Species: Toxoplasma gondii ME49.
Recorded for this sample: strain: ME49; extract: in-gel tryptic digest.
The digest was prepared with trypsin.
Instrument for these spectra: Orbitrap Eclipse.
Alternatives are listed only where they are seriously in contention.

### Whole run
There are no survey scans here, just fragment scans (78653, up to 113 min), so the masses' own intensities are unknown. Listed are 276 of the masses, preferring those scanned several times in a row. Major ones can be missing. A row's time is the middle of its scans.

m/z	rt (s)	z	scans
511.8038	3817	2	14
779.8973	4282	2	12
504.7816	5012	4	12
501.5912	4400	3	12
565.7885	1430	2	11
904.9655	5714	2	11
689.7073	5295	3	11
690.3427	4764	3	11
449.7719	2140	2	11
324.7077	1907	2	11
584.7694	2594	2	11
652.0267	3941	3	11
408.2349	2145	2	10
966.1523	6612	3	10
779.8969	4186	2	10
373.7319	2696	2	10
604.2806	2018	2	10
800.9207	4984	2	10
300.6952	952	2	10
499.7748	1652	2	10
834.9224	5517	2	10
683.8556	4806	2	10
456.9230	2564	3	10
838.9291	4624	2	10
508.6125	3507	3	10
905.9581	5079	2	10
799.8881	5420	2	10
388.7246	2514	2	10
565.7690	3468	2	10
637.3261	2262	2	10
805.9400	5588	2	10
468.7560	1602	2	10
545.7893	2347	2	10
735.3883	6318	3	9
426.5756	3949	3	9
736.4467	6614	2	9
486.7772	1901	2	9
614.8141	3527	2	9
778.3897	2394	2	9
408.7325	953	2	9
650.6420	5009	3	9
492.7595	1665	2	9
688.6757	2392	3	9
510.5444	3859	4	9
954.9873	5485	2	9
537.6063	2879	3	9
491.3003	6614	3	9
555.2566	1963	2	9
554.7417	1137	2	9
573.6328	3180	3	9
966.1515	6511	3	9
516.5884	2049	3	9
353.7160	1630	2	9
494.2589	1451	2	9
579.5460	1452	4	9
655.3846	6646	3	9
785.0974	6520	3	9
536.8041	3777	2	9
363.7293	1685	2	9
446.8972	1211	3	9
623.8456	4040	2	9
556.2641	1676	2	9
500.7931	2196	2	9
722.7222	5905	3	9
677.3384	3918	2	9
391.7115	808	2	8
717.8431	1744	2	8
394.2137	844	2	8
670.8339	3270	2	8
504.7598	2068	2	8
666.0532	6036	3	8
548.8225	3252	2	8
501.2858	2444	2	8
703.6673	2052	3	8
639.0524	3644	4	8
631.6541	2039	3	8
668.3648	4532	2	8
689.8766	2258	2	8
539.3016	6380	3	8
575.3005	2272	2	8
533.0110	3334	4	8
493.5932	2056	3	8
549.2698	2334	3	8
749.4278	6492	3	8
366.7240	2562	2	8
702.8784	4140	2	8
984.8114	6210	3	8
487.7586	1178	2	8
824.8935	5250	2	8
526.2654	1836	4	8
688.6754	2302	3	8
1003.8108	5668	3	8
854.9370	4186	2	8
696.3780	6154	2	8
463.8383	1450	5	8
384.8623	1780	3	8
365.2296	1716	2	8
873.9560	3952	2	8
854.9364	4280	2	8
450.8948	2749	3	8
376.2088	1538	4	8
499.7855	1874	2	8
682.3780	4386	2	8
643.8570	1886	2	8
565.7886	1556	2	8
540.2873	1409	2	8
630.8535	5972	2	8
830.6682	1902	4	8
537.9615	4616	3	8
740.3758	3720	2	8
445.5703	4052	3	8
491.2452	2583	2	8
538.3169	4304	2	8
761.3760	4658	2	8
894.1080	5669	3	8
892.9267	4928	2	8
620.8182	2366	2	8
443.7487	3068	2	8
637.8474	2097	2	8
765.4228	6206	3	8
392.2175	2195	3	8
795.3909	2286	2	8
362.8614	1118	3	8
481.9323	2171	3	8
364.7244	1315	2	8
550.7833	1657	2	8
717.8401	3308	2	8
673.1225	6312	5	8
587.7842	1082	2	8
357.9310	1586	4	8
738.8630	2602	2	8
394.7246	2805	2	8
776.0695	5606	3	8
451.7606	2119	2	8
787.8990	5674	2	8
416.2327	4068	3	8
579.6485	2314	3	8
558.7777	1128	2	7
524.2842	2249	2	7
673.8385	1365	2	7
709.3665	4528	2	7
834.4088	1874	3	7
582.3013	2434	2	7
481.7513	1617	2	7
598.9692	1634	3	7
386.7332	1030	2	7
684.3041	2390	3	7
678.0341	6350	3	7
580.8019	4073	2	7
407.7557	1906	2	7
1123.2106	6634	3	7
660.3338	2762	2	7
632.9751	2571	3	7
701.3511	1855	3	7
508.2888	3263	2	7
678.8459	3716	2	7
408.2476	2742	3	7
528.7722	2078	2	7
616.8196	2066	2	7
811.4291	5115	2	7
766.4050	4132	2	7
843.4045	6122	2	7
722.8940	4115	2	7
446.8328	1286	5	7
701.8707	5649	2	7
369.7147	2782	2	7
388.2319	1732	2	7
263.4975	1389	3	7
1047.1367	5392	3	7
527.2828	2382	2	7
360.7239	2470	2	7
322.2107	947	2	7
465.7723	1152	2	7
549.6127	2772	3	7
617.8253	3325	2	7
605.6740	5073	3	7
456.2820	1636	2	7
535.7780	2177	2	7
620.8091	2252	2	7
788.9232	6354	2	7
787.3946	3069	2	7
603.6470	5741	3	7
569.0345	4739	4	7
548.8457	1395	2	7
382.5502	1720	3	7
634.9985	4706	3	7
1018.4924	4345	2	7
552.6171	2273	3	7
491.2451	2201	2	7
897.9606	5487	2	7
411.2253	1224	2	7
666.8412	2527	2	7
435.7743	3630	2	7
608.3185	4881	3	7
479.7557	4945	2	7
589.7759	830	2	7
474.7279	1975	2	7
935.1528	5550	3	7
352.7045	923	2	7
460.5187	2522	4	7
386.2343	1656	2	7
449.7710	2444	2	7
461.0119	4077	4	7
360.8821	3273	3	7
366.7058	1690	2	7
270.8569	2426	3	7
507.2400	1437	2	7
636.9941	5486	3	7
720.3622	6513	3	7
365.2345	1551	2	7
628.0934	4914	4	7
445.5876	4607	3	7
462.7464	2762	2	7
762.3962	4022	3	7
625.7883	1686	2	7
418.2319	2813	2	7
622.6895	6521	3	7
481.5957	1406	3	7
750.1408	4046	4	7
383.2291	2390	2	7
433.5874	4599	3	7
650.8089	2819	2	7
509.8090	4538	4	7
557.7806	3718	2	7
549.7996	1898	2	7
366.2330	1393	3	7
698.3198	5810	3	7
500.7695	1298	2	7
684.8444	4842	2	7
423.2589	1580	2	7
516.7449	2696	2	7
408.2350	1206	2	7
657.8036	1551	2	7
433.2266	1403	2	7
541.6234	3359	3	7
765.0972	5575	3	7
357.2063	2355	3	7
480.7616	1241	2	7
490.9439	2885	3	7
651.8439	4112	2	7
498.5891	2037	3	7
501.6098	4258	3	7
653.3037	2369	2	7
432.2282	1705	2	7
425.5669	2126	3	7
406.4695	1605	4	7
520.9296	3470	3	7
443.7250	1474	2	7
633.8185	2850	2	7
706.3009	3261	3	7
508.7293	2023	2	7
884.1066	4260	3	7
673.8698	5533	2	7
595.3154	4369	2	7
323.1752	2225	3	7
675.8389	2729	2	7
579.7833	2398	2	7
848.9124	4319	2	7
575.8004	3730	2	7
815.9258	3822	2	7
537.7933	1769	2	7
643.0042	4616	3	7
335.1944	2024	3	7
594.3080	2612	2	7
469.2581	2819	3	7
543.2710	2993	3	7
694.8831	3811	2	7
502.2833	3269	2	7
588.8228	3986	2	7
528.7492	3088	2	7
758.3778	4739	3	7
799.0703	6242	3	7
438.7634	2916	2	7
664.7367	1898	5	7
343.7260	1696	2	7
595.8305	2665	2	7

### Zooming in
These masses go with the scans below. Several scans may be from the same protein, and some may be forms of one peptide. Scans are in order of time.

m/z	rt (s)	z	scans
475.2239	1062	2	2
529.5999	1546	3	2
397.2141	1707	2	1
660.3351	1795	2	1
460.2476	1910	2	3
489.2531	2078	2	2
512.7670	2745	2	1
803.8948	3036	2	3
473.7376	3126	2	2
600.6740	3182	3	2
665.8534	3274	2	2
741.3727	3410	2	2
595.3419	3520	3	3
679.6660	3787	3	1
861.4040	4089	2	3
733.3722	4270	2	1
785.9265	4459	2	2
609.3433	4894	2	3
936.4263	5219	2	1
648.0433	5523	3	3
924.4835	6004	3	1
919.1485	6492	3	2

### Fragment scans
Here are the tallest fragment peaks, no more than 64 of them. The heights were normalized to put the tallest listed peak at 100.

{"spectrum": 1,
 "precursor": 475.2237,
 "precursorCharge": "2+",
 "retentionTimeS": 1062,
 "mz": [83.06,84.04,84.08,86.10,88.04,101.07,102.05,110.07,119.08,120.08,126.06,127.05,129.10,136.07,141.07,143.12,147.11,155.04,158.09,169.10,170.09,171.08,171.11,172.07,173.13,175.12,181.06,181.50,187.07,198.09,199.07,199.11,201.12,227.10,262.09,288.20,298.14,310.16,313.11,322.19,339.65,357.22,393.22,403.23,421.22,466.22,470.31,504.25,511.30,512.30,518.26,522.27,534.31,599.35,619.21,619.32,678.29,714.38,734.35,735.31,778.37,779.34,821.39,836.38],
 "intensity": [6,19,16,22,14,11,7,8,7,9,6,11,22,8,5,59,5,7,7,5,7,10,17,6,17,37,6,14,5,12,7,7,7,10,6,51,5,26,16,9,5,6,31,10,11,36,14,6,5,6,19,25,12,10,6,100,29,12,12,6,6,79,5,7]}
Assignments: [(175.12, "y1 +R"), (322.19, "y2 +F"), (393.22, "y3 +A"), (522.27, "y4 +E"), (619.32, "y5 +P"), (310.16, "y5++"), (734.35, "y6 +D"), (158.09, "y1-NH3"), (504.25, "y4-H2O"), (198.09, "b2-H2O"), (199.07, "b2-NH3"), (313.11, "b3-H2O"), (101.07, "a1"), (466.22, "parent-H2O++"), (298.14, "int PEA"), (84.04, "imm E-H2O"), (88.04, "imm D"), (102.05, "imm E"), (120.08, "imm F")]
Match: QSDPEAFR, 99%
Protein: P-type sodium-transporting ATPase4 (TGME49_278660, S8EPT0)
Apparently also in the isolation window: AVTC[Carbamidomethyl]DDLR [z=2] - b2 171.11, y2 288.20, y3 403.23, y4 518.26, y5 678.29, y6 779.34

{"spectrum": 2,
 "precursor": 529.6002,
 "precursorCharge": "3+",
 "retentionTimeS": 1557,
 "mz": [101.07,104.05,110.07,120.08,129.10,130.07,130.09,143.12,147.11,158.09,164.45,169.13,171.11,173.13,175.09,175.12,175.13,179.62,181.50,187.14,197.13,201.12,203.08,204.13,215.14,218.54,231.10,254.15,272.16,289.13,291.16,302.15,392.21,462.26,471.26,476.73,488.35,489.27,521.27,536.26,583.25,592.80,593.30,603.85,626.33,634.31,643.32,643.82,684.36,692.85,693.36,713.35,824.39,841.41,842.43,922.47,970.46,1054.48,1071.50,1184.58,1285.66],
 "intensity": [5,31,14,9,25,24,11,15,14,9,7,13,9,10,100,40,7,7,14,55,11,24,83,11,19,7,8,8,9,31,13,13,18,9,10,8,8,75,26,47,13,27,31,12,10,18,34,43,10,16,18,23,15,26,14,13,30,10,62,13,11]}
Assignments: [(147.11, "y1 +K"), (204.13, "y2 +G"), (291.16, "y3 +S"), (392.21, "y4 +T"), (489.27, "y5 +P"), (713.35, "y7 +SH"), (841.41, "y8 +Q"), (970.46, "y9 +E"), (1071.50, "y10 +T"), (536.26, "y10++"), (1184.58, "y11 +L"), (592.80, "y11++"), (643.32, "y12++ +T"), (692.85, "y13++ +V"), (203.08, "b2 +MA"), (302.15, "b3 +V"), (129.10, "y1-H2O"), (130.09, "y1-NH3"), (824.39, "y8-NH3"), (476.73, "y9-H2O++"), (1054.48, "y10-NH3"), (634.31, "y12-H2O++"), (175.09, "a2"), (143.12, "int AV-CO"), (171.11, "int AV"), (173.13, "int VT-CO"), (187.14, "int TL-CO"), (197.13, "int TL-H2O"), (201.12, "int VT"), (215.14, "int TL"), (231.10, "int TE"), (254.15, "int AVT-H2O"), (272.16, "int AVT"), (101.07, "imm Q"), (104.05, "imm M"), (110.07, "imm H"), (593.30, "y11++ iso1"), (643.82, "y12++ iso1")]
Match: MAVTLTEQSHPTSGK, 99%
Protein: P-type sodium-transporting ATPase4 (TGME49_278660, S8EPT0)

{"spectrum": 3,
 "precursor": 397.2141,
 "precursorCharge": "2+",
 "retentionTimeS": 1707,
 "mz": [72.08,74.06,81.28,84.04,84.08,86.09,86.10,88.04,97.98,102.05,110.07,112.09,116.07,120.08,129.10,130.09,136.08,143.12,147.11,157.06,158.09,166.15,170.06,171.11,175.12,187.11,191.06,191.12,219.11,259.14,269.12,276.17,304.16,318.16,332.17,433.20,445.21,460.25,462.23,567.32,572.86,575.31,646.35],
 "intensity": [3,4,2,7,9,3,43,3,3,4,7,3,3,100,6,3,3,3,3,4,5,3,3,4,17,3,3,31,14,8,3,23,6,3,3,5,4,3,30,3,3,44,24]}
Assignments: [(175.12, "y1 +R"), (276.17, "y2 +T"), (462.23, "y4 +GE"), (575.31, "y5 +L"), (646.35, "y6 +A"), (219.11, "b2 +FA"), (158.09, "y1-NH3"), (259.14, "y2-NH3"), (445.21, "y4-NH3"), (191.12, "a2"), (143.12, "int LG-CO"), (171.11, "int LG"), (74.06, "imm T"), (84.04, "imm E-H2O"), (86.10, "imm L/I"), (102.05, "imm E"), (112.09, "imm R-NH3"), (120.08, "imm F")]
Match: FALGETR, 99%
Protein: P-type sodium-transporting ATPase4 (TGME49_278660, S8EPT0)

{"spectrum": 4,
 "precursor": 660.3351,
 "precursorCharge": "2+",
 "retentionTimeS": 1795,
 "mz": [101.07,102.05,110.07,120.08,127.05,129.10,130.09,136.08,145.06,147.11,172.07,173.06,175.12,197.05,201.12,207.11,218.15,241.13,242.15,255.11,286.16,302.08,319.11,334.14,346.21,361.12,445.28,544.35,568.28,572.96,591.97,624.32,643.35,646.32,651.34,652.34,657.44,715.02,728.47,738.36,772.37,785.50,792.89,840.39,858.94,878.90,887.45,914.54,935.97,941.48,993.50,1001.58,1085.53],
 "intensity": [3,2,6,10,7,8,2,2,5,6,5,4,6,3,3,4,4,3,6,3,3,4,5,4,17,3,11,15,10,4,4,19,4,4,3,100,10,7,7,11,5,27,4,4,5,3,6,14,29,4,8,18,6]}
Assignments: [(147.11, "y1 +K"), (218.15, "y2 +A"), (346.21, "y4 +GA"), (445.28, "y5 +V"), (544.35, "y6 +V"), (657.44, "y7 +I"), (728.47, "y8 +A"), (785.50, "y9 +G"), (914.54, "y10 +E"), (1001.58, "y11 +S"), (172.07, "b2 +GN"), (319.11, "b3 +M[Oxidation]"), (129.10, "y1-H2O"), (130.09, "y1-NH3"), (201.12, "y2-NH3"), (302.08, "b3-NH3"), (651.34, "parent-H2O++"), (242.15, "int GAI"), (102.05, "imm E")]
Match: GNM[Oxidation]SEGAIVVGAAK, 99%
Protein: P-type sodium-transporting ATPase4 (TGME49_278660, S8EPT0)

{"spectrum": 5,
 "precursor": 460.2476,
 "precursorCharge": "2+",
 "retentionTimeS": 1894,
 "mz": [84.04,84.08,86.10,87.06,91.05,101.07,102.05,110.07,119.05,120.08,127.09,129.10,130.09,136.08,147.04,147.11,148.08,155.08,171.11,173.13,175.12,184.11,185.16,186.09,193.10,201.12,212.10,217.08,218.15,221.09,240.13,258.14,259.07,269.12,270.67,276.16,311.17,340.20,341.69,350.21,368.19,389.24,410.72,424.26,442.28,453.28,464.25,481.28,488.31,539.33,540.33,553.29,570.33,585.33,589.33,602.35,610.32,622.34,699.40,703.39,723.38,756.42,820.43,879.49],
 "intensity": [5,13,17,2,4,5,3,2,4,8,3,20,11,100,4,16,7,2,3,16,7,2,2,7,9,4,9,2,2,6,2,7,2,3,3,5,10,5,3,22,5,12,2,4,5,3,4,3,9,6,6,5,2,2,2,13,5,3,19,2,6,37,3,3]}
Assignments: [(147.11, "y1 +K"), (276.16, "y2 +E"), (389.24, "y3 +L"), (488.31, "y4 +V"), (602.35, "y5 +N"), (699.40, "y6 +P"), (350.21, "y6++"), (756.42, "y7 +G"), (221.09, "b2 +YG"), (129.10, "y1-H2O"), (130.09, "y1-NH3"), (258.14, "y2-H2O"), (585.33, "y5-NH3"), (341.69, "y6-NH3++"), (193.10, "a2"), (127.09, "int GP-CO"), (155.08, "int GP"), (184.11, "int PN-CO"), (212.10, "int PN"), (269.12, "int GPN"), (311.17, "int PNV"), (368.19, "int GPNV"), (424.26, "int PNVL"), (553.29, "int PNVLE"), (84.04, "imm E-H2O"), (84.08, "imm K-NH3"), (86.10, "imm L/I"), (87.06, "imm N"), (102.05, "imm E"), (136.08, "imm Y")]
Match: YGPNVLEK, 99%
Protein: P-type sodium-transporting ATPase4 (TGME49_278660, S8EPT0)

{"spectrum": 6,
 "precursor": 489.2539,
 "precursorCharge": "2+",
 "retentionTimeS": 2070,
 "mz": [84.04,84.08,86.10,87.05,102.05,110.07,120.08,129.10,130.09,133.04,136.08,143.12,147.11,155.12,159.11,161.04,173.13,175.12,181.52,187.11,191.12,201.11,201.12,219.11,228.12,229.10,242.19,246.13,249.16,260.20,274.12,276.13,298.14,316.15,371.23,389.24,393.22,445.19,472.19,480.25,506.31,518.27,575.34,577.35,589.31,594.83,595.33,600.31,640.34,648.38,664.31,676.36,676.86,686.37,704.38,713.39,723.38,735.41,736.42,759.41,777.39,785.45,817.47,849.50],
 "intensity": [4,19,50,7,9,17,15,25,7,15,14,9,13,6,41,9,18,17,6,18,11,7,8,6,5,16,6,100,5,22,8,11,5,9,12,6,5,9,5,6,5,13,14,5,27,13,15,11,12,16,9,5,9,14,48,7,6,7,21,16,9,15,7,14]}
Assignments: [(147.11, "y1 +K"), (260.20, "y2 +L"), (389.24, "y3 +E"), (575.34, "y5 +SV"), (704.38, "y6 +E"), (817.47, "y7 +I"), (274.12, "b2 +C[Carbamidomethyl]I"), (129.10, "y1-H2O"), (130.09, "y1-NH3"), (242.19, "y2-H2O"), (371.23, "y3-H2O"), (686.37, "y6-H2O"), (472.19, "b4-H2O"), (133.04, "a1"), (246.13, "a2"), (480.25, "parent-H2O++"), (298.14, "int ESV-H2O"), (316.15, "int ESV"), (445.19, "int ESVE"), (84.04, "imm E-H2O"), (84.08, "imm K-NH3"), (86.10, "imm L/I"), (102.05, "imm E")]
Match: C[Carbamidomethyl]IESVELK, 99%
Protein: P-type sodium-transporting ATPase4 (TGME49_278660, S8EPT0)

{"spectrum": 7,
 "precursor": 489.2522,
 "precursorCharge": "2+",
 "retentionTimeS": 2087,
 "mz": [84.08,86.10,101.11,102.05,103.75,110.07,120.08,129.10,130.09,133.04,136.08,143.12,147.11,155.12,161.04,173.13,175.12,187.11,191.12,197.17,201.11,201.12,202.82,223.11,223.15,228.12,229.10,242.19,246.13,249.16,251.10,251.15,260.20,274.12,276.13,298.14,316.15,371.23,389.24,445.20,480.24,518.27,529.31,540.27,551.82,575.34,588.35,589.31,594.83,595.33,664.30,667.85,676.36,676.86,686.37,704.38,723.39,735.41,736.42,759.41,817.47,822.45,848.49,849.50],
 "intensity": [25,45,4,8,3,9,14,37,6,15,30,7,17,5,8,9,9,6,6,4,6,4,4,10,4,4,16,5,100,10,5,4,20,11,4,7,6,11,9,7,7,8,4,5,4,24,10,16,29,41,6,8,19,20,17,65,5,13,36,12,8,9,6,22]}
The same precursor as scan 6 and at about the same time. Recurring here: scan 6's b2, y1, y2, y3, y5, y6 and y7.
Assignments: [(147.11, "y1 +K"), (260.20, "y2 +L"), (389.24, "y3 +E"), (575.34, "y5 +SV"), (704.38, "y6 +E"), (817.47, "y7 +I"), (274.12, "b2 +C[Carbamidomethyl]I"), (129.10, "y1-H2O"), (130.09, "y1-NH3"), (242.19, "y2-H2O"), (371.23, "y3-H2O"), (686.37, "y6-H2O"), (133.04, "a1"), (246.13, "a2"), (298.14, "int ESV-H2O"), (316.15, "int ESV"), (445.20, "int ESVE"), (84.08, "imm K-NH3"), (86.10, "imm L/I"), (101.11, "imm K"), (102.05, "imm E")]
Match: C[Carbamidomethyl]IESVELK, 99%
Protein: P-type sodium-transporting ATPase4 (TGME49_278660, S8EPT0)

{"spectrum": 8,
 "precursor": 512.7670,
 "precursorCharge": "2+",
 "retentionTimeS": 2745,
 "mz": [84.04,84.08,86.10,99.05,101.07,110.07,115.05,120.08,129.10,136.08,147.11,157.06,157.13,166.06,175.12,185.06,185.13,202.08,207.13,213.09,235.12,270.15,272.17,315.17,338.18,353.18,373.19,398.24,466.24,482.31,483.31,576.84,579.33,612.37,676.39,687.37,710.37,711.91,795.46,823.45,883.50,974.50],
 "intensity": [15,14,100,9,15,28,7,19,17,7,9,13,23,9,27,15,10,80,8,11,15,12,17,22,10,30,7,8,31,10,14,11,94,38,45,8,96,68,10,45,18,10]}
Assignments: [(175.12, "y1 +R"), (338.18, "y2 +Y"), (466.24, "y3 +Q"), (579.33, "y4 +L"), (710.37, "y5 +M"), (823.45, "y6 +L"), (202.08, "b2 +SN"), (315.17, "b3 +L"), (185.06, "b2-NH3"), (373.19, "int MLQ"), (84.04, "imm Q-NH3"), (86.10, "imm L/I"), (101.07, "imm Q"), (136.08, "imm Y")]
Match: SNLMLQYR, 99%
Protein: P-type sodium-transporting ATPase4 (TGME49_278660, S8EPT0)

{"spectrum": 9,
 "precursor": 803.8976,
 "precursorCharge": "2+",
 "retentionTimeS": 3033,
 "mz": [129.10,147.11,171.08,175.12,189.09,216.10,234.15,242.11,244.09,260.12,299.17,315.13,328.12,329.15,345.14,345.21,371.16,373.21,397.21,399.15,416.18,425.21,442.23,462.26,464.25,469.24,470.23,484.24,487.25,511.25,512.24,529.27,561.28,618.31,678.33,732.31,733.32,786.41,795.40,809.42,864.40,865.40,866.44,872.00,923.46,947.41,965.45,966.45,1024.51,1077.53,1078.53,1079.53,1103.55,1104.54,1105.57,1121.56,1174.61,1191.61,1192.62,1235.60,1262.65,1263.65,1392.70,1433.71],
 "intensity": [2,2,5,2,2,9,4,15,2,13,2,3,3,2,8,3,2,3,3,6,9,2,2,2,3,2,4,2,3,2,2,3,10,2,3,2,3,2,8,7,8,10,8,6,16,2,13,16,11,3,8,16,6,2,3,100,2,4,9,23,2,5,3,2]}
Assignments: [(147.11, "y1 +K"), (234.15, "y2 +S"), (462.26, "y4 +DI"), (678.33, "y6 +SE"), (864.40, "y8 +GE"), (965.45, "y9 +T"), (1078.53, "y10 +L"), (1191.61, "y11 +L"), (1262.65, "y12 +A"), (216.10, "b2 +TN"), (345.14, "b3 +E"), (416.18, "b4 +A"), (529.27, "b5 +L"), (129.10, "y1-H2O"), (328.12, "b3-NH3"), (399.15, "b4-NH3"), (511.25, "b5-H2O"), (512.24, "b5-NH3")]
Match: TNEALLTGESEDISK, 99%
Protein: P-type sodium-transporting ATPase4 (TGME49_278660, S8EPT0)

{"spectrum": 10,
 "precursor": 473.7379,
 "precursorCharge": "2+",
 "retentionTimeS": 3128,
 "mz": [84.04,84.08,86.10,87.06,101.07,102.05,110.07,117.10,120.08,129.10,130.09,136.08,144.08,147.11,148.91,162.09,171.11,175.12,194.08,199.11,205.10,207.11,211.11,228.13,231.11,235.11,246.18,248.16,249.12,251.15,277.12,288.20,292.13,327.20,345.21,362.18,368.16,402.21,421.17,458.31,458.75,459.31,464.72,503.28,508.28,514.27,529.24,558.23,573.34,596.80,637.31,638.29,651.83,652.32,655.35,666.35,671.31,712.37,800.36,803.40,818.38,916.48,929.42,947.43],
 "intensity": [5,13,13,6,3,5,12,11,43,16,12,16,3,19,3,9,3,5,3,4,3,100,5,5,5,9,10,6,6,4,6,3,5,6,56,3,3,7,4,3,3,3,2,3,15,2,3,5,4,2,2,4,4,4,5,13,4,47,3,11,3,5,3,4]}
Assignments: [(147.11, "y1 +K"), (248.16, "y2 +T"), (345.21, "y3 +P"), (508.28, "y4 +Y"), (655.35, "y5 +F"), (712.37, "y6 +G"), (235.11, "b2 +SF"), (292.13, "b3 +G"), (800.36, "b7"), (129.10, "y1-H2O"), (130.09, "y1-NH3"), (327.20, "y3-H2O"), (207.11, "a2"), (171.11, "int PT-CO"), (199.11, "int PT"), (205.10, "int FG"), (368.16, "int GFY"), (84.08, "imm K-NH3"), (120.08, "imm F"), (136.08, "imm Y")]
Match: SFGFYPTK, 99%
Protein: P-type sodium-transporting ATPase4 (TGME49_278660, S8EPT0)

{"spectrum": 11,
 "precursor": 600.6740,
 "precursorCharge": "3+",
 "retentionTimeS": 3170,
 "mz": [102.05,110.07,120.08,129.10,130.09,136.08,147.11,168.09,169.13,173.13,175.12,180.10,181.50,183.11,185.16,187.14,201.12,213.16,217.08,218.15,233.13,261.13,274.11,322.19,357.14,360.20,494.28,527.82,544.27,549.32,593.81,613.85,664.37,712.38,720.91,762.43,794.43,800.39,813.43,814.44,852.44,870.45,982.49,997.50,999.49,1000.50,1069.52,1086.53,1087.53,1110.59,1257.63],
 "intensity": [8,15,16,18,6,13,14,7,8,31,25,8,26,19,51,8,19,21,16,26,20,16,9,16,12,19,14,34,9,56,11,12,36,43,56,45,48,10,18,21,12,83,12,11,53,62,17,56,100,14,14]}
Assignments: [(147.11, "y1 +K"), (218.15, "y2 +A"), (527.82, "y10++"), (613.85, "y12++ +GD"), (664.37, "y13++ +T"), (720.91, "y14++ +I"), (794.43, "y15++ +M[Oxidation]"), (213.16, "b2 +VI"), (360.20, "b3 +M[Oxidation]"), (129.10, "y1-H2O"), (130.09, "y1-NH3"), (201.12, "y2-NH3"), (762.43, "y15-CH4SO++"), (185.16, "a2"), (274.11, "int TGD")]
Match: VIM[Oxidation]ITGDQRPTAVAIAK, 90%
Protein: P-type sodium-transporting ATPase4 (TGME49_278660, S8EPT0)
Apparently also in the isolation window: ISEGTYGAVFR [z=2] - y1 175.12, y2 322.19, y5 549.32, y6 712.38, y7 813.43, y8 870.45, y9 999.49, y10 1086.53

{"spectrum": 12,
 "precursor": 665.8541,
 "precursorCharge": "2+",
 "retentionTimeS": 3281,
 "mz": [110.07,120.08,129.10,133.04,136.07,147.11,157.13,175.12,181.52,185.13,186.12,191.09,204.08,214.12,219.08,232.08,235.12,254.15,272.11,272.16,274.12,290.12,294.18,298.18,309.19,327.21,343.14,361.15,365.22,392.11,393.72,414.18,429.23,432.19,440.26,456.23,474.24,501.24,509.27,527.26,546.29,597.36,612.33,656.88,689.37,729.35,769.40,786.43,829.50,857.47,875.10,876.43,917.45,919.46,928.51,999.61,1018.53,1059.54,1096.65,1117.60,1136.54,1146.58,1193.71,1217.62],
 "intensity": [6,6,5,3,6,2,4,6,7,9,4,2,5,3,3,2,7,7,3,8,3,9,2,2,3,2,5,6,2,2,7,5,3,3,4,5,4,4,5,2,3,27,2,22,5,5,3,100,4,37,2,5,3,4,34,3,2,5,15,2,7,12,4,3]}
Assignments: [(175.12, "y1 +R"), (689.37, "y6"), (786.43, "y7 +P"), (393.72, "y7++"), (857.47, "y8 +A"), (429.23, "y8++"), (928.51, "y9 +A"), (1059.54, "y10 +M"), (1146.58, "y11 +S"), (1217.62, "y12 +A"), (185.13, "b2 +LA"), (272.16, "b3 +S"), (474.24, "b5 +MA"), (769.40, "y7-NH3"), (254.15, "b3-H2O"), (456.23, "b5-H2O"), (527.26, "b6-H2O"), (157.13, "a2"), (191.09, "int SM-CO"), (219.08, "int SM"), (272.11, "int ASM-H2O"), (274.12, "int MAA"), (290.12, "int ASM"), (361.15, "int ASMA"), (414.18, "int PGC[Carbamidomethyl]V"), (133.04, "imm C(cam)")]
Match: LASMAAPGC[Carbamidomethyl]VVVR, 99%
Protein: P-type sodium-transporting ATPase4 (TGME49_278660, S8EPT0)

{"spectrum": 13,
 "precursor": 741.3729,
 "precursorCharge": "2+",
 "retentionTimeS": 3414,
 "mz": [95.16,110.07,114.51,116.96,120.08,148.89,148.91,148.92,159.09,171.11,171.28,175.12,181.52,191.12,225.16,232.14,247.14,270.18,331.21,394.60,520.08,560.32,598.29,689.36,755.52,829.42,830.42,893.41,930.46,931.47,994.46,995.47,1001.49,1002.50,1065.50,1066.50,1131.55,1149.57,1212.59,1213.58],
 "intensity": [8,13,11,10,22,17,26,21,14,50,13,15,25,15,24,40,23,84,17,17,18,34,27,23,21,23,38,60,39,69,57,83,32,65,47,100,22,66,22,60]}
Assignments: [(175.12, "y1 +R"), (232.14, "y2 +G"), (331.21, "y3 +V"), (560.32, "y5 +TQ"), (689.36, "y6 +E"), (893.41, "y8 +GM[Oxidation]"), (994.46, "y9 +T"), (1065.50, "y10 +A"), (171.11, "b2 +GL"), (270.18, "b3 +V"), (829.42, "y8-CH4SO"), (930.46, "y9-CH4SO"), (120.08, "imm F")]
Match: GLVFATGM[Oxidation]ETQVGR, 99%
Protein: P-type sodium-transporting ATPase4 (TGME49_278660, S8EPT0)

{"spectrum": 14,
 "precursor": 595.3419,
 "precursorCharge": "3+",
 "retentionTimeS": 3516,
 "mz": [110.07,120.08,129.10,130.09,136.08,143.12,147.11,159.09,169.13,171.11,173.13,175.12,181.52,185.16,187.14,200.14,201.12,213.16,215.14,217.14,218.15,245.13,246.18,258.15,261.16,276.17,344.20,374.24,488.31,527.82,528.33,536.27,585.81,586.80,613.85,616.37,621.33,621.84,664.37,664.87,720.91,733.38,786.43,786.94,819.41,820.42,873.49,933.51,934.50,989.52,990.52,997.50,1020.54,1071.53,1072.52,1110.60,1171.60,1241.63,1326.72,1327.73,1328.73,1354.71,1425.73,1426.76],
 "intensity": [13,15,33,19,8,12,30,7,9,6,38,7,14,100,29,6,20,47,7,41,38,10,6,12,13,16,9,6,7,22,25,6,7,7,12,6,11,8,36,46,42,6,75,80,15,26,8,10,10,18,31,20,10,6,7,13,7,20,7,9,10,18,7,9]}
Against scan 11, this peptide measures about 16.00 Da lighter. Shared peaks include scan 11's b2, y1, y2, y10++, y12++, y13++ and y14++. Moved by the same mass, divided by the ion's charge: that scan's b3 to 344.20, y15++ to 786.43.
Assignments: [(147.11, "y1 +K"), (218.15, "y2 +A"), (527.82, "y10++"), (613.85, "y12++ +GD"), (1327.73, "y13 +T"), (664.37, "y13++"), (720.91, "y14++ +I"), (786.43, "y15++ +M"), (213.16, "b2 +VI"), (344.20, "b3 +M"), (129.10, "y1-H2O"), (130.09, "y1-NH3"), (200.14, "y2-H2O"), (201.12, "y2-NH3"), (997.50, "b9-NH3"), (185.16, "a2"), (528.33, "y10++ iso1"), (664.87, "y13++ iso1"), (786.94, "y15++ iso1"), (1328.73, "y13 iso1")]
Match: VIMITGDQRPTAVAIAK, 90%
Protein: P-type sodium-transporting ATPase4 (TGME49_278660, S8EPT0)

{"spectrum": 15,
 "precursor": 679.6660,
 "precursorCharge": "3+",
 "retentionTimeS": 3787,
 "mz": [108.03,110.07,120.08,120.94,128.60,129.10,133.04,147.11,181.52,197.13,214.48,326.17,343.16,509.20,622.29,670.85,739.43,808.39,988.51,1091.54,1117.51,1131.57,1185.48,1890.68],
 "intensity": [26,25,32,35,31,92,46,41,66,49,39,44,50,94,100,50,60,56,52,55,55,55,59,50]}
Assignments: [(147.11, "y1 +K"), (509.20, "y4 +C[Carbamidomethyl]SD"), (622.29, "y5 +I"), (808.39, "y7 +SV"), (1185.48, "y10 +GC[Carbamidomethyl]C[Carbamidomethyl]"), (739.43, "b7"), (129.10, "y1-H2O"), (197.13, "b4-NH3++"), (133.04, "imm C(cam)")]
Match: KLPAVETLGC[Carbamidomethyl]C[Carbamidomethyl]SVIC[Carbamidomethyl]SDK, 90%
Protein: P-type sodium-transporting ATPase4 (TGME49_278660, S8EPT0)

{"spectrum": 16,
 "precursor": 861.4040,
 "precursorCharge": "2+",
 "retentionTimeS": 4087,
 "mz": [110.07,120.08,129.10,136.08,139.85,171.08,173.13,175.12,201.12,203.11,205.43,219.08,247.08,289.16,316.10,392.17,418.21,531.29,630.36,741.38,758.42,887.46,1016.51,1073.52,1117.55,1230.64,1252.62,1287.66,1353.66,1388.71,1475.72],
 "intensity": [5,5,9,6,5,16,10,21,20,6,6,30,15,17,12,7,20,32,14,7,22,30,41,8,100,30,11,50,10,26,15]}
Assignments: [(175.12, "y1 +R"), (289.16, "y2 +N"), (418.21, "y3 +E"), (531.29, "y4 +L"), (630.36, "y5 +V"), (758.42, "y6 +Q"), (887.46, "y7 +E"), (1016.51, "y8 +E"), (1117.55, "y9 +T"), (1230.64, "y10 +L"), (1287.66, "y11 +G"), (1388.71, "y12 +T"), (247.08, "b2 +DM"), (316.10, "b3-H2O"), (219.08, "a2")]
Match: DMSTGLTEEQVLENR, 99%
Protein: P-type sodium-transporting ATPase4 (TGME49_278660, S8EPT0)

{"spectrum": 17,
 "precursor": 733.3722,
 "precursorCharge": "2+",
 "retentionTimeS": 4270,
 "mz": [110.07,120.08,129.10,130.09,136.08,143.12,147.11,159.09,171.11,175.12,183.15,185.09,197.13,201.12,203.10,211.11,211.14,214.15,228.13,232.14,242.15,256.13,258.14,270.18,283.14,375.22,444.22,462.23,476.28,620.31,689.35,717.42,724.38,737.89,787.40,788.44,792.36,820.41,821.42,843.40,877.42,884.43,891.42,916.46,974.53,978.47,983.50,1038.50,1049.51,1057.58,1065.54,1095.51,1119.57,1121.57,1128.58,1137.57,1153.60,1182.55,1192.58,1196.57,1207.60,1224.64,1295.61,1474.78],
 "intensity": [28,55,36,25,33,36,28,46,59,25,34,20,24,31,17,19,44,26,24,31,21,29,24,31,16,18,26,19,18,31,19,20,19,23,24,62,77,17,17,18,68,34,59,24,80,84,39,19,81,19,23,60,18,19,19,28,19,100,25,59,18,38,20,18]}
Against scan 13, the neutral mass is about 16.00 Da lighter. The peaks in common include scan 13's b2, b3, y1, y2 and y6. Shifted by that mass: scan 13's y8 to 877.42, y9 to 978.47, y10 to 1049.51.
Assignments: [(175.12, "y1 +R"), (232.14, "y2 +G"), (689.35, "y6"), (820.41, "y7 +M"), (877.42, "y8 +G"), (978.47, "y9 +T"), (1049.51, "y10 +A"), (1196.57, "y11 +F"), (171.11, "b2 +GL"), (270.18, "b3 +V"), (143.12, "a2"), (120.08, "imm F")]
Match: GLVFATGMETQVGR, 90%
Protein: P-type sodium-transporting ATPase4 (TGME49_278660, S8EPT0)

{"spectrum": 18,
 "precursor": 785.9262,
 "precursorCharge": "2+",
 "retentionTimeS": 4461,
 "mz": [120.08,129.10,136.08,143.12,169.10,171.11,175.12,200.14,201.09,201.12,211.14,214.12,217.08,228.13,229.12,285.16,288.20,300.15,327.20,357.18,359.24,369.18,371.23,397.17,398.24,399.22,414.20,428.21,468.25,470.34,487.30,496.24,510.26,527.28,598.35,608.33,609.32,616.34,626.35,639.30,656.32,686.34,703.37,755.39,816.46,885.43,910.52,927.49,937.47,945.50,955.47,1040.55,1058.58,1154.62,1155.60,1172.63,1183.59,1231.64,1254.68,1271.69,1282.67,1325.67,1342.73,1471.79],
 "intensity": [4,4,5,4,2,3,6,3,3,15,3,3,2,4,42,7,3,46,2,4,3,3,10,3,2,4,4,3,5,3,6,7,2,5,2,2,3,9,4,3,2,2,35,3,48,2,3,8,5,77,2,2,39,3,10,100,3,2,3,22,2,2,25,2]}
Assignments: [(175.12, "y1 +R"), (288.20, "y2 +L"), (359.24, "y3 +A"), (487.30, "y4 +Q"), (616.34, "y5 +E"), (703.37, "y6 +S"), (816.46, "y7 +L"), (945.50, "y8 +E"), (1058.58, "y9 +L"), (1172.63, "y10 +N"), (1271.69, "y11 +V"), (1342.73, "y12 +A"), (229.12, "b2 +VE"), (300.15, "b3 +A"), (399.22, "b4 +V"), (626.35, "b6 +NL"), (755.39, "b7 +E"), (686.34, "y6-NH3"), (927.49, "y8-H2O"), (1154.62, "y10-H2O"), (1155.60, "y10-NH3"), (1254.68, "y11-NH3"), (496.24, "b5-NH3"), (609.32, "b6-NH3"), (201.12, "a2"), (371.23, "a4"), (598.35, "a6"), (143.12, "int AV-CO"), (171.11, "int AV"), (200.14, "int NL-CO"), (201.09, "int EA"), (214.12, "int VN"), (217.08, "int SE"), (228.13, "int NL"), (285.16, "int AVN"), (327.20, "int VNL"), (357.18, "int NLE"), (398.24, "int AVNL"), (414.20, "int EAVN")]
Match: VEAVNLELSEQALR, 99%
Protein: P-type sodium-transporting ATPase4 (TGME49_278660, S8EPT0)

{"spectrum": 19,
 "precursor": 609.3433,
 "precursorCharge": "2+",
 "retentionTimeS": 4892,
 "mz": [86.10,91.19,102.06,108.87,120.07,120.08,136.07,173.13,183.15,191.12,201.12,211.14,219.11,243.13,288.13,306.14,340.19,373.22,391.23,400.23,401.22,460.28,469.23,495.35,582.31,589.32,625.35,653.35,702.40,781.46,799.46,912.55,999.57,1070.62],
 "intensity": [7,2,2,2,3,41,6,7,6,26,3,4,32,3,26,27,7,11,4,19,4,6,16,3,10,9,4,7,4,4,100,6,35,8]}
Assignments: [(460.28, "y4"), (589.32, "y5 +E"), (702.40, "y6 +I"), (799.46, "y7 +P"), (400.23, "y7++"), (912.55, "y8 +L"), (999.57, "y9 +S"), (1070.62, "y10 +A"), (219.11, "b2 +FA"), (306.14, "b3 +S"), (201.12, "y2-NH3"), (288.13, "b3-H2O"), (401.22, "b4-H2O"), (191.12, "a2"), (183.15, "int LP-CO"), (211.14, "int LP"), (243.13, "int IE"), (340.19, "int PIE"), (469.23, "int PIEE"), (582.31, "int PIEEL"), (653.35, "int PIEELA"), (86.10, "imm L/I"), (102.06, "imm E"), (120.08, "imm F")]
Match: FASLPIEELAK, 99%
Protein: P-type sodium-transporting ATPase4 (TGME49_278660, S8EPT0)

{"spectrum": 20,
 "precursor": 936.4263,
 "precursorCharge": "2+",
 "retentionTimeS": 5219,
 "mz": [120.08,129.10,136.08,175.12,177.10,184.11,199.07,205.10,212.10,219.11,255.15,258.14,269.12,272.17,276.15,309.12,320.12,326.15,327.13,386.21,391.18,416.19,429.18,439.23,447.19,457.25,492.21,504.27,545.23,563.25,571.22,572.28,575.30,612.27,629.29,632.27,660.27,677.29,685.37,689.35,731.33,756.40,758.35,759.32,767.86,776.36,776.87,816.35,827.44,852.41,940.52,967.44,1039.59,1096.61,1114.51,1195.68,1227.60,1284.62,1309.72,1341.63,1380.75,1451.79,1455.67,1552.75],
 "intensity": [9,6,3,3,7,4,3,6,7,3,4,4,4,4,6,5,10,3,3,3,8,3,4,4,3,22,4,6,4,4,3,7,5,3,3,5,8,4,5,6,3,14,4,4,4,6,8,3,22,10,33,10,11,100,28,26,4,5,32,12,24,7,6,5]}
Assignments: [(276.15, "y2 +EK"), (391.18, "y3 +D"), (504.27, "y4 +L"), (575.30, "y5 +A"), (689.35, "y6 +N"), (852.41, "y7 +Y"), (967.44, "y8 +D"), (1114.51, "y9 +F"), (1227.60, "y10 +I"), (1284.62, "y11 +G"), (1341.63, "y12 +G"), (1455.67, "y13 +N"), (1552.75, "y14 +P"), (776.87, "y14++"), (205.10, "b2 +GF"), (320.12, "b3 +D"), (758.35, "b8"), (129.10, "y1-H2O"), (258.14, "y2-H2O"), (767.86, "y14-H2O++"), (571.22, "b6-NH3"), (177.10, "a2"), (269.12, "int PNG"), (326.15, "int PNGG"), (327.13, "int DPN"), (439.23, "int PNGGI"), (120.08, "imm F"), (136.08, "imm Y")]
Match: GFDPNGGIFDYNALDEK, 99%
Protein: P-type sodium-transporting ATPase4 (TGME49_278660, S8EPT0)
Apparently also in the isolation window: FGDTAANVGVLAALDANPR [z=2] - y1 175.12, y2 272.17, y4 457.25, b5 492.21, y5 572.28, b7 677.29, y6 685.37, y7 756.40, b8 776.36, y8 827.44, y9 940.52, y10 1039.59, y11 1096.61, y12 1195.68, y13 1309.72, y14 1380.75, y15 1451.79

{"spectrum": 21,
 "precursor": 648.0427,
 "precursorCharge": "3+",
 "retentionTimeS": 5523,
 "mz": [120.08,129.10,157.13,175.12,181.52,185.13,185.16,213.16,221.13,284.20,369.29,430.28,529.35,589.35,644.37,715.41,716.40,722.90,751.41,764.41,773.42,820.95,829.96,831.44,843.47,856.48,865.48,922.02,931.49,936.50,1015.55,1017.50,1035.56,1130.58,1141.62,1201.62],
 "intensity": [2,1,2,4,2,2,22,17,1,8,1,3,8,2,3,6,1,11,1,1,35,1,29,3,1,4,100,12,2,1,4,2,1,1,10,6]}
Assignments: [(175.12, "y1 +R"), (430.28, "y4 +AAL"), (529.35, "y5 +V"), (644.37, "y6 +D"), (715.41, "y7 +A"), (931.49, "y9 +TD"), (1141.62, "y11 +PL"), (722.90, "y13++ +FR"), (773.42, "y14++ +T"), (829.96, "y15++ +L"), (865.48, "y16++ +A"), (922.02, "y17++ +L"), (213.16, "b2 +VL"), (284.20, "b3 +A"), (764.41, "y14-H2O++"), (820.95, "y15-H2O++"), (856.48, "y16-H2O++"), (185.16, "a2"), (157.13, "int LA-CO"), (185.13, "int LA"), (120.08, "imm F")]
Match: VLALTFRPLTDADVAALR, 99%
Protein: P-type sodium-transporting ATPase4 (TGME49_278660, S8EPT0)

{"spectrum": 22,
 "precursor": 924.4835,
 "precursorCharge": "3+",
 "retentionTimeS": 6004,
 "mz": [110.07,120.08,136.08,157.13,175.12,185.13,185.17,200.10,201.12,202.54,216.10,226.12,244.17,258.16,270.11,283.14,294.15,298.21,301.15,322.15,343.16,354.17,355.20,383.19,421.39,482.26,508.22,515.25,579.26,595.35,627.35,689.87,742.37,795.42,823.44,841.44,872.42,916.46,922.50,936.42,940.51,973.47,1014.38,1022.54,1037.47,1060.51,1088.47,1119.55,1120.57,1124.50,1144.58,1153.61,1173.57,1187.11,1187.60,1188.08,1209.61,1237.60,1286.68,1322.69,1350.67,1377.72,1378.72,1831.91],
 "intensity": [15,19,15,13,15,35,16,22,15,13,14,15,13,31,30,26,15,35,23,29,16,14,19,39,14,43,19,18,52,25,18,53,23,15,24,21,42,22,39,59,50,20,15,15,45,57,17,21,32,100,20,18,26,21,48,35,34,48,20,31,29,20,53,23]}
Assignments: [(175.12, "y1 +R"), (322.15, "y2 +M[Oxidation]"), (508.22, "y4 +AD"), (579.26, "y5 +A"), (936.42, "y9"), (1037.47, "y10 +T"), (1124.50, "y11 +S"), (1237.60, "y12 +L"), (1350.67, "y13 +L"), (1831.91, "y18"), (916.46, "y18++"), (1286.68, "y26++"), (200.10, "b2 +AQ"), (301.15, "b3 +T"), (627.35, "b7"), (742.37, "b8 +D"), (841.44, "b9 +V"), (940.51, "b10 +V"), (1209.61, "b13 +PGD"), (1322.69, "b14 +I"), (258.16, "y2-CH4SO"), (515.25, "y5-CH4SO"), (872.42, "y9-CH4SO"), (973.47, "y10-CH4SO"), (283.14, "b3-H2O"), (383.19, "b4-NH3"), (823.44, "b9-H2O"), (922.50, "b10-H2O"), (201.12, "int TV"), (270.11, "int PGD"), (343.16, "int GAVD"), (482.26, "int PGDIV"), (595.35, "int PGDIVL")]
Match: AQTVGAVDVVPGDIVLLSTGNSVAADM[Oxidation]R, 99%
Protein: P-type sodium-transporting ATPase4 (TGME49_278660, S8EPT0)

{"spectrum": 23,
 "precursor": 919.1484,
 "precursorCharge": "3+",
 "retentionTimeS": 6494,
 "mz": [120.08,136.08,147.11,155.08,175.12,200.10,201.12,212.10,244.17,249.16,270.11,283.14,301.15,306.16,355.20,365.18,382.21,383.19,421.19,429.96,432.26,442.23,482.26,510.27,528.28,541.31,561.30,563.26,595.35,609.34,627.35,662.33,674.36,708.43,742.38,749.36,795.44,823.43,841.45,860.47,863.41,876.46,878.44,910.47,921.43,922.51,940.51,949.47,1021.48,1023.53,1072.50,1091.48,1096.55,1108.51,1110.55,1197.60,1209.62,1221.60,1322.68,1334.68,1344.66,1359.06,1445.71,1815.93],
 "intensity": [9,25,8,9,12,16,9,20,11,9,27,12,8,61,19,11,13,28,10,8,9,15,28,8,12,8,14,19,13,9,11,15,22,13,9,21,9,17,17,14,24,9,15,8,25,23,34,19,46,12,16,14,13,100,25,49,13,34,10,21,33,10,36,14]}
Against scan 22, the neutral mass is about 16.01 Da lighter. Shared peaks include scan 22's b3, b7, b8, b9, b10, b13, b14 and y1. Shifted by that mass: that scan's y5 to 563.26, y10 to 1021.48, y11 to 1108.51, y12 to 1221.60, y13 to 1334.68.
Assignments: [(175.12, "y1 +R"), (306.16, "y2 +M"), (421.19, "y3 +D"), (563.26, "y5 +AA"), (662.33, "y6 +V"), (749.36, "y7 +S"), (863.41, "y8 +N"), (1021.48, "y10 +TG"), (1108.51, "y11 +S"), (1221.60, "y12 +L"), (1334.68, "y13 +L"), (1815.93, "y18"), (200.10, "b2 +AQ"), (301.15, "b3 +T"), (528.28, "b6 +VGA"), (627.35, "b7 +V"), (742.38, "b8 +D"), (841.45, "b9 +V"), (940.51, "b10 +V"), (1209.62, "b13 +PGD"), (1322.68, "b14 +I"), (1091.48, "y11-NH3"), (283.14, "b3-H2O"), (382.21, "b4-H2O"), (383.19, "b4-NH3"), (510.27, "b6-H2O"), (609.34, "b7-H2O"), (823.43, "b9-H2O"), (922.51, "b10-H2O"), (155.08, "int PG"), (201.12, "int TV"), (270.11, "int PGD"), (482.26, "int PGDIV"), (595.35, "int PGDIVL")]
Match: AQTVGAVDVVPGDIVLLSTGNSVAADMR, 99%
Protein: P-type sodium-transporting ATPase4 (TGME49_278660, S8EPT0)

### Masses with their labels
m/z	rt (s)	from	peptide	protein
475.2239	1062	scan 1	QSDPEAFR	P-type sodium-transporting ATPase4 (S8EPT0)
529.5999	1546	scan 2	MAVTLTEQSHPTSGK	P-type sodium-transporting ATPase4 (S8EPT0)
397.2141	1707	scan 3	FALGETR	P-type sodium-transporting ATPase4 (S8EPT0)
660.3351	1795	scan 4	GNM[Oxidation]SEGAIVVGAAK	P-type sodium-transporting ATPase4 (S8EPT0)
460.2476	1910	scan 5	YGPNVLEK	P-type sodium-transporting ATPase4 (S8EPT0)
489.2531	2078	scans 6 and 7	C[Carbamidomethyl]IESVELK	P-type sodium-transporting ATPase4 (S8EPT0)
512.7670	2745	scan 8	SNLMLQYR	P-type sodium-transporting ATPase4 (S8EPT0)
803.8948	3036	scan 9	TNEALLTGESEDISK	P-type sodium-transporting ATPase4 (S8EPT0)
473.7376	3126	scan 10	SFGFYPTK	P-type sodium-transporting ATPase4 (S8EPT0)
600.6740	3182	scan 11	VIM[Oxidation]ITGDQRPTAVAIAK	P-type sodium-transporting ATPase4 (S8EPT0)
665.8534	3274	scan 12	LASMAAPGC[Carbamidomethyl]VVVR	P-type sodium-transporting ATPase4 (S8EPT0)
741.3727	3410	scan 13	GLVFATGM[Oxidation]ETQVGR	P-type sodium-transporting ATPase4 (S8EPT0)
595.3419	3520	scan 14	VIMITGDQRPTAVAIAK	P-type sodium-transporting ATPase4 (S8EPT0)
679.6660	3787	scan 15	KLPAVETLGC[Carbamidomethyl]C[Carbamidomethyl]SVIC[Carbamidomethyl]SDK	P-type sodium-transporting ATPase4 (S8EPT0)
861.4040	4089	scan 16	DMSTGLTEEQVLENR	P-type sodium-transporting ATPase4 (S8EPT0)
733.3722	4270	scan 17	GLVFATGMETQVGR	P-type sodium-transporting ATPase4 (S8EPT0)
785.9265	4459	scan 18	VEAVNLELSEQALR	P-type sodium-transporting ATPase4 (S8EPT0)
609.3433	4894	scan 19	FASLPIEELAK	P-type sodium-transporting ATPase4 (S8EPT0)
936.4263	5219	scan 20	GFDPNGGIFDYNALDEK	P-type sodium-transporting ATPase4 (S8EPT0)
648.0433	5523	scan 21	VLALTFRPLTDADVAALR	P-type sodium-transporting ATPase4 (S8EPT0)
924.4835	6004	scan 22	AQTVGAVDVVPGDIVLLSTGNSVAADM[Oxidation]R	P-type sodium-transporting ATPase4 (S8EPT0)
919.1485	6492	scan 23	AQTVGAVDVVPGDIVLLSTGNSVAADMR	P-type sodium-transporting ATPase4 (S8EPT0)

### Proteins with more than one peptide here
- Scans 1, 2, 3, 4, 5, 6, 7, 8, 9, 10, 11, 12, 13, 14, 15, 16, 17, 18, 19, 20, 21, 22 and 23: 19 peptides of P-type sodium-transporting ATPase4 (TGME49_278660, S8EPT0). These scans cover residues 155-177, 180-190, 196-210, 213-220, 286-298, 302-352, 381-394, 496-513, 545-569, 572-579, 635-648, 756-787, 798-804 and 837-853 of its 1338 residues.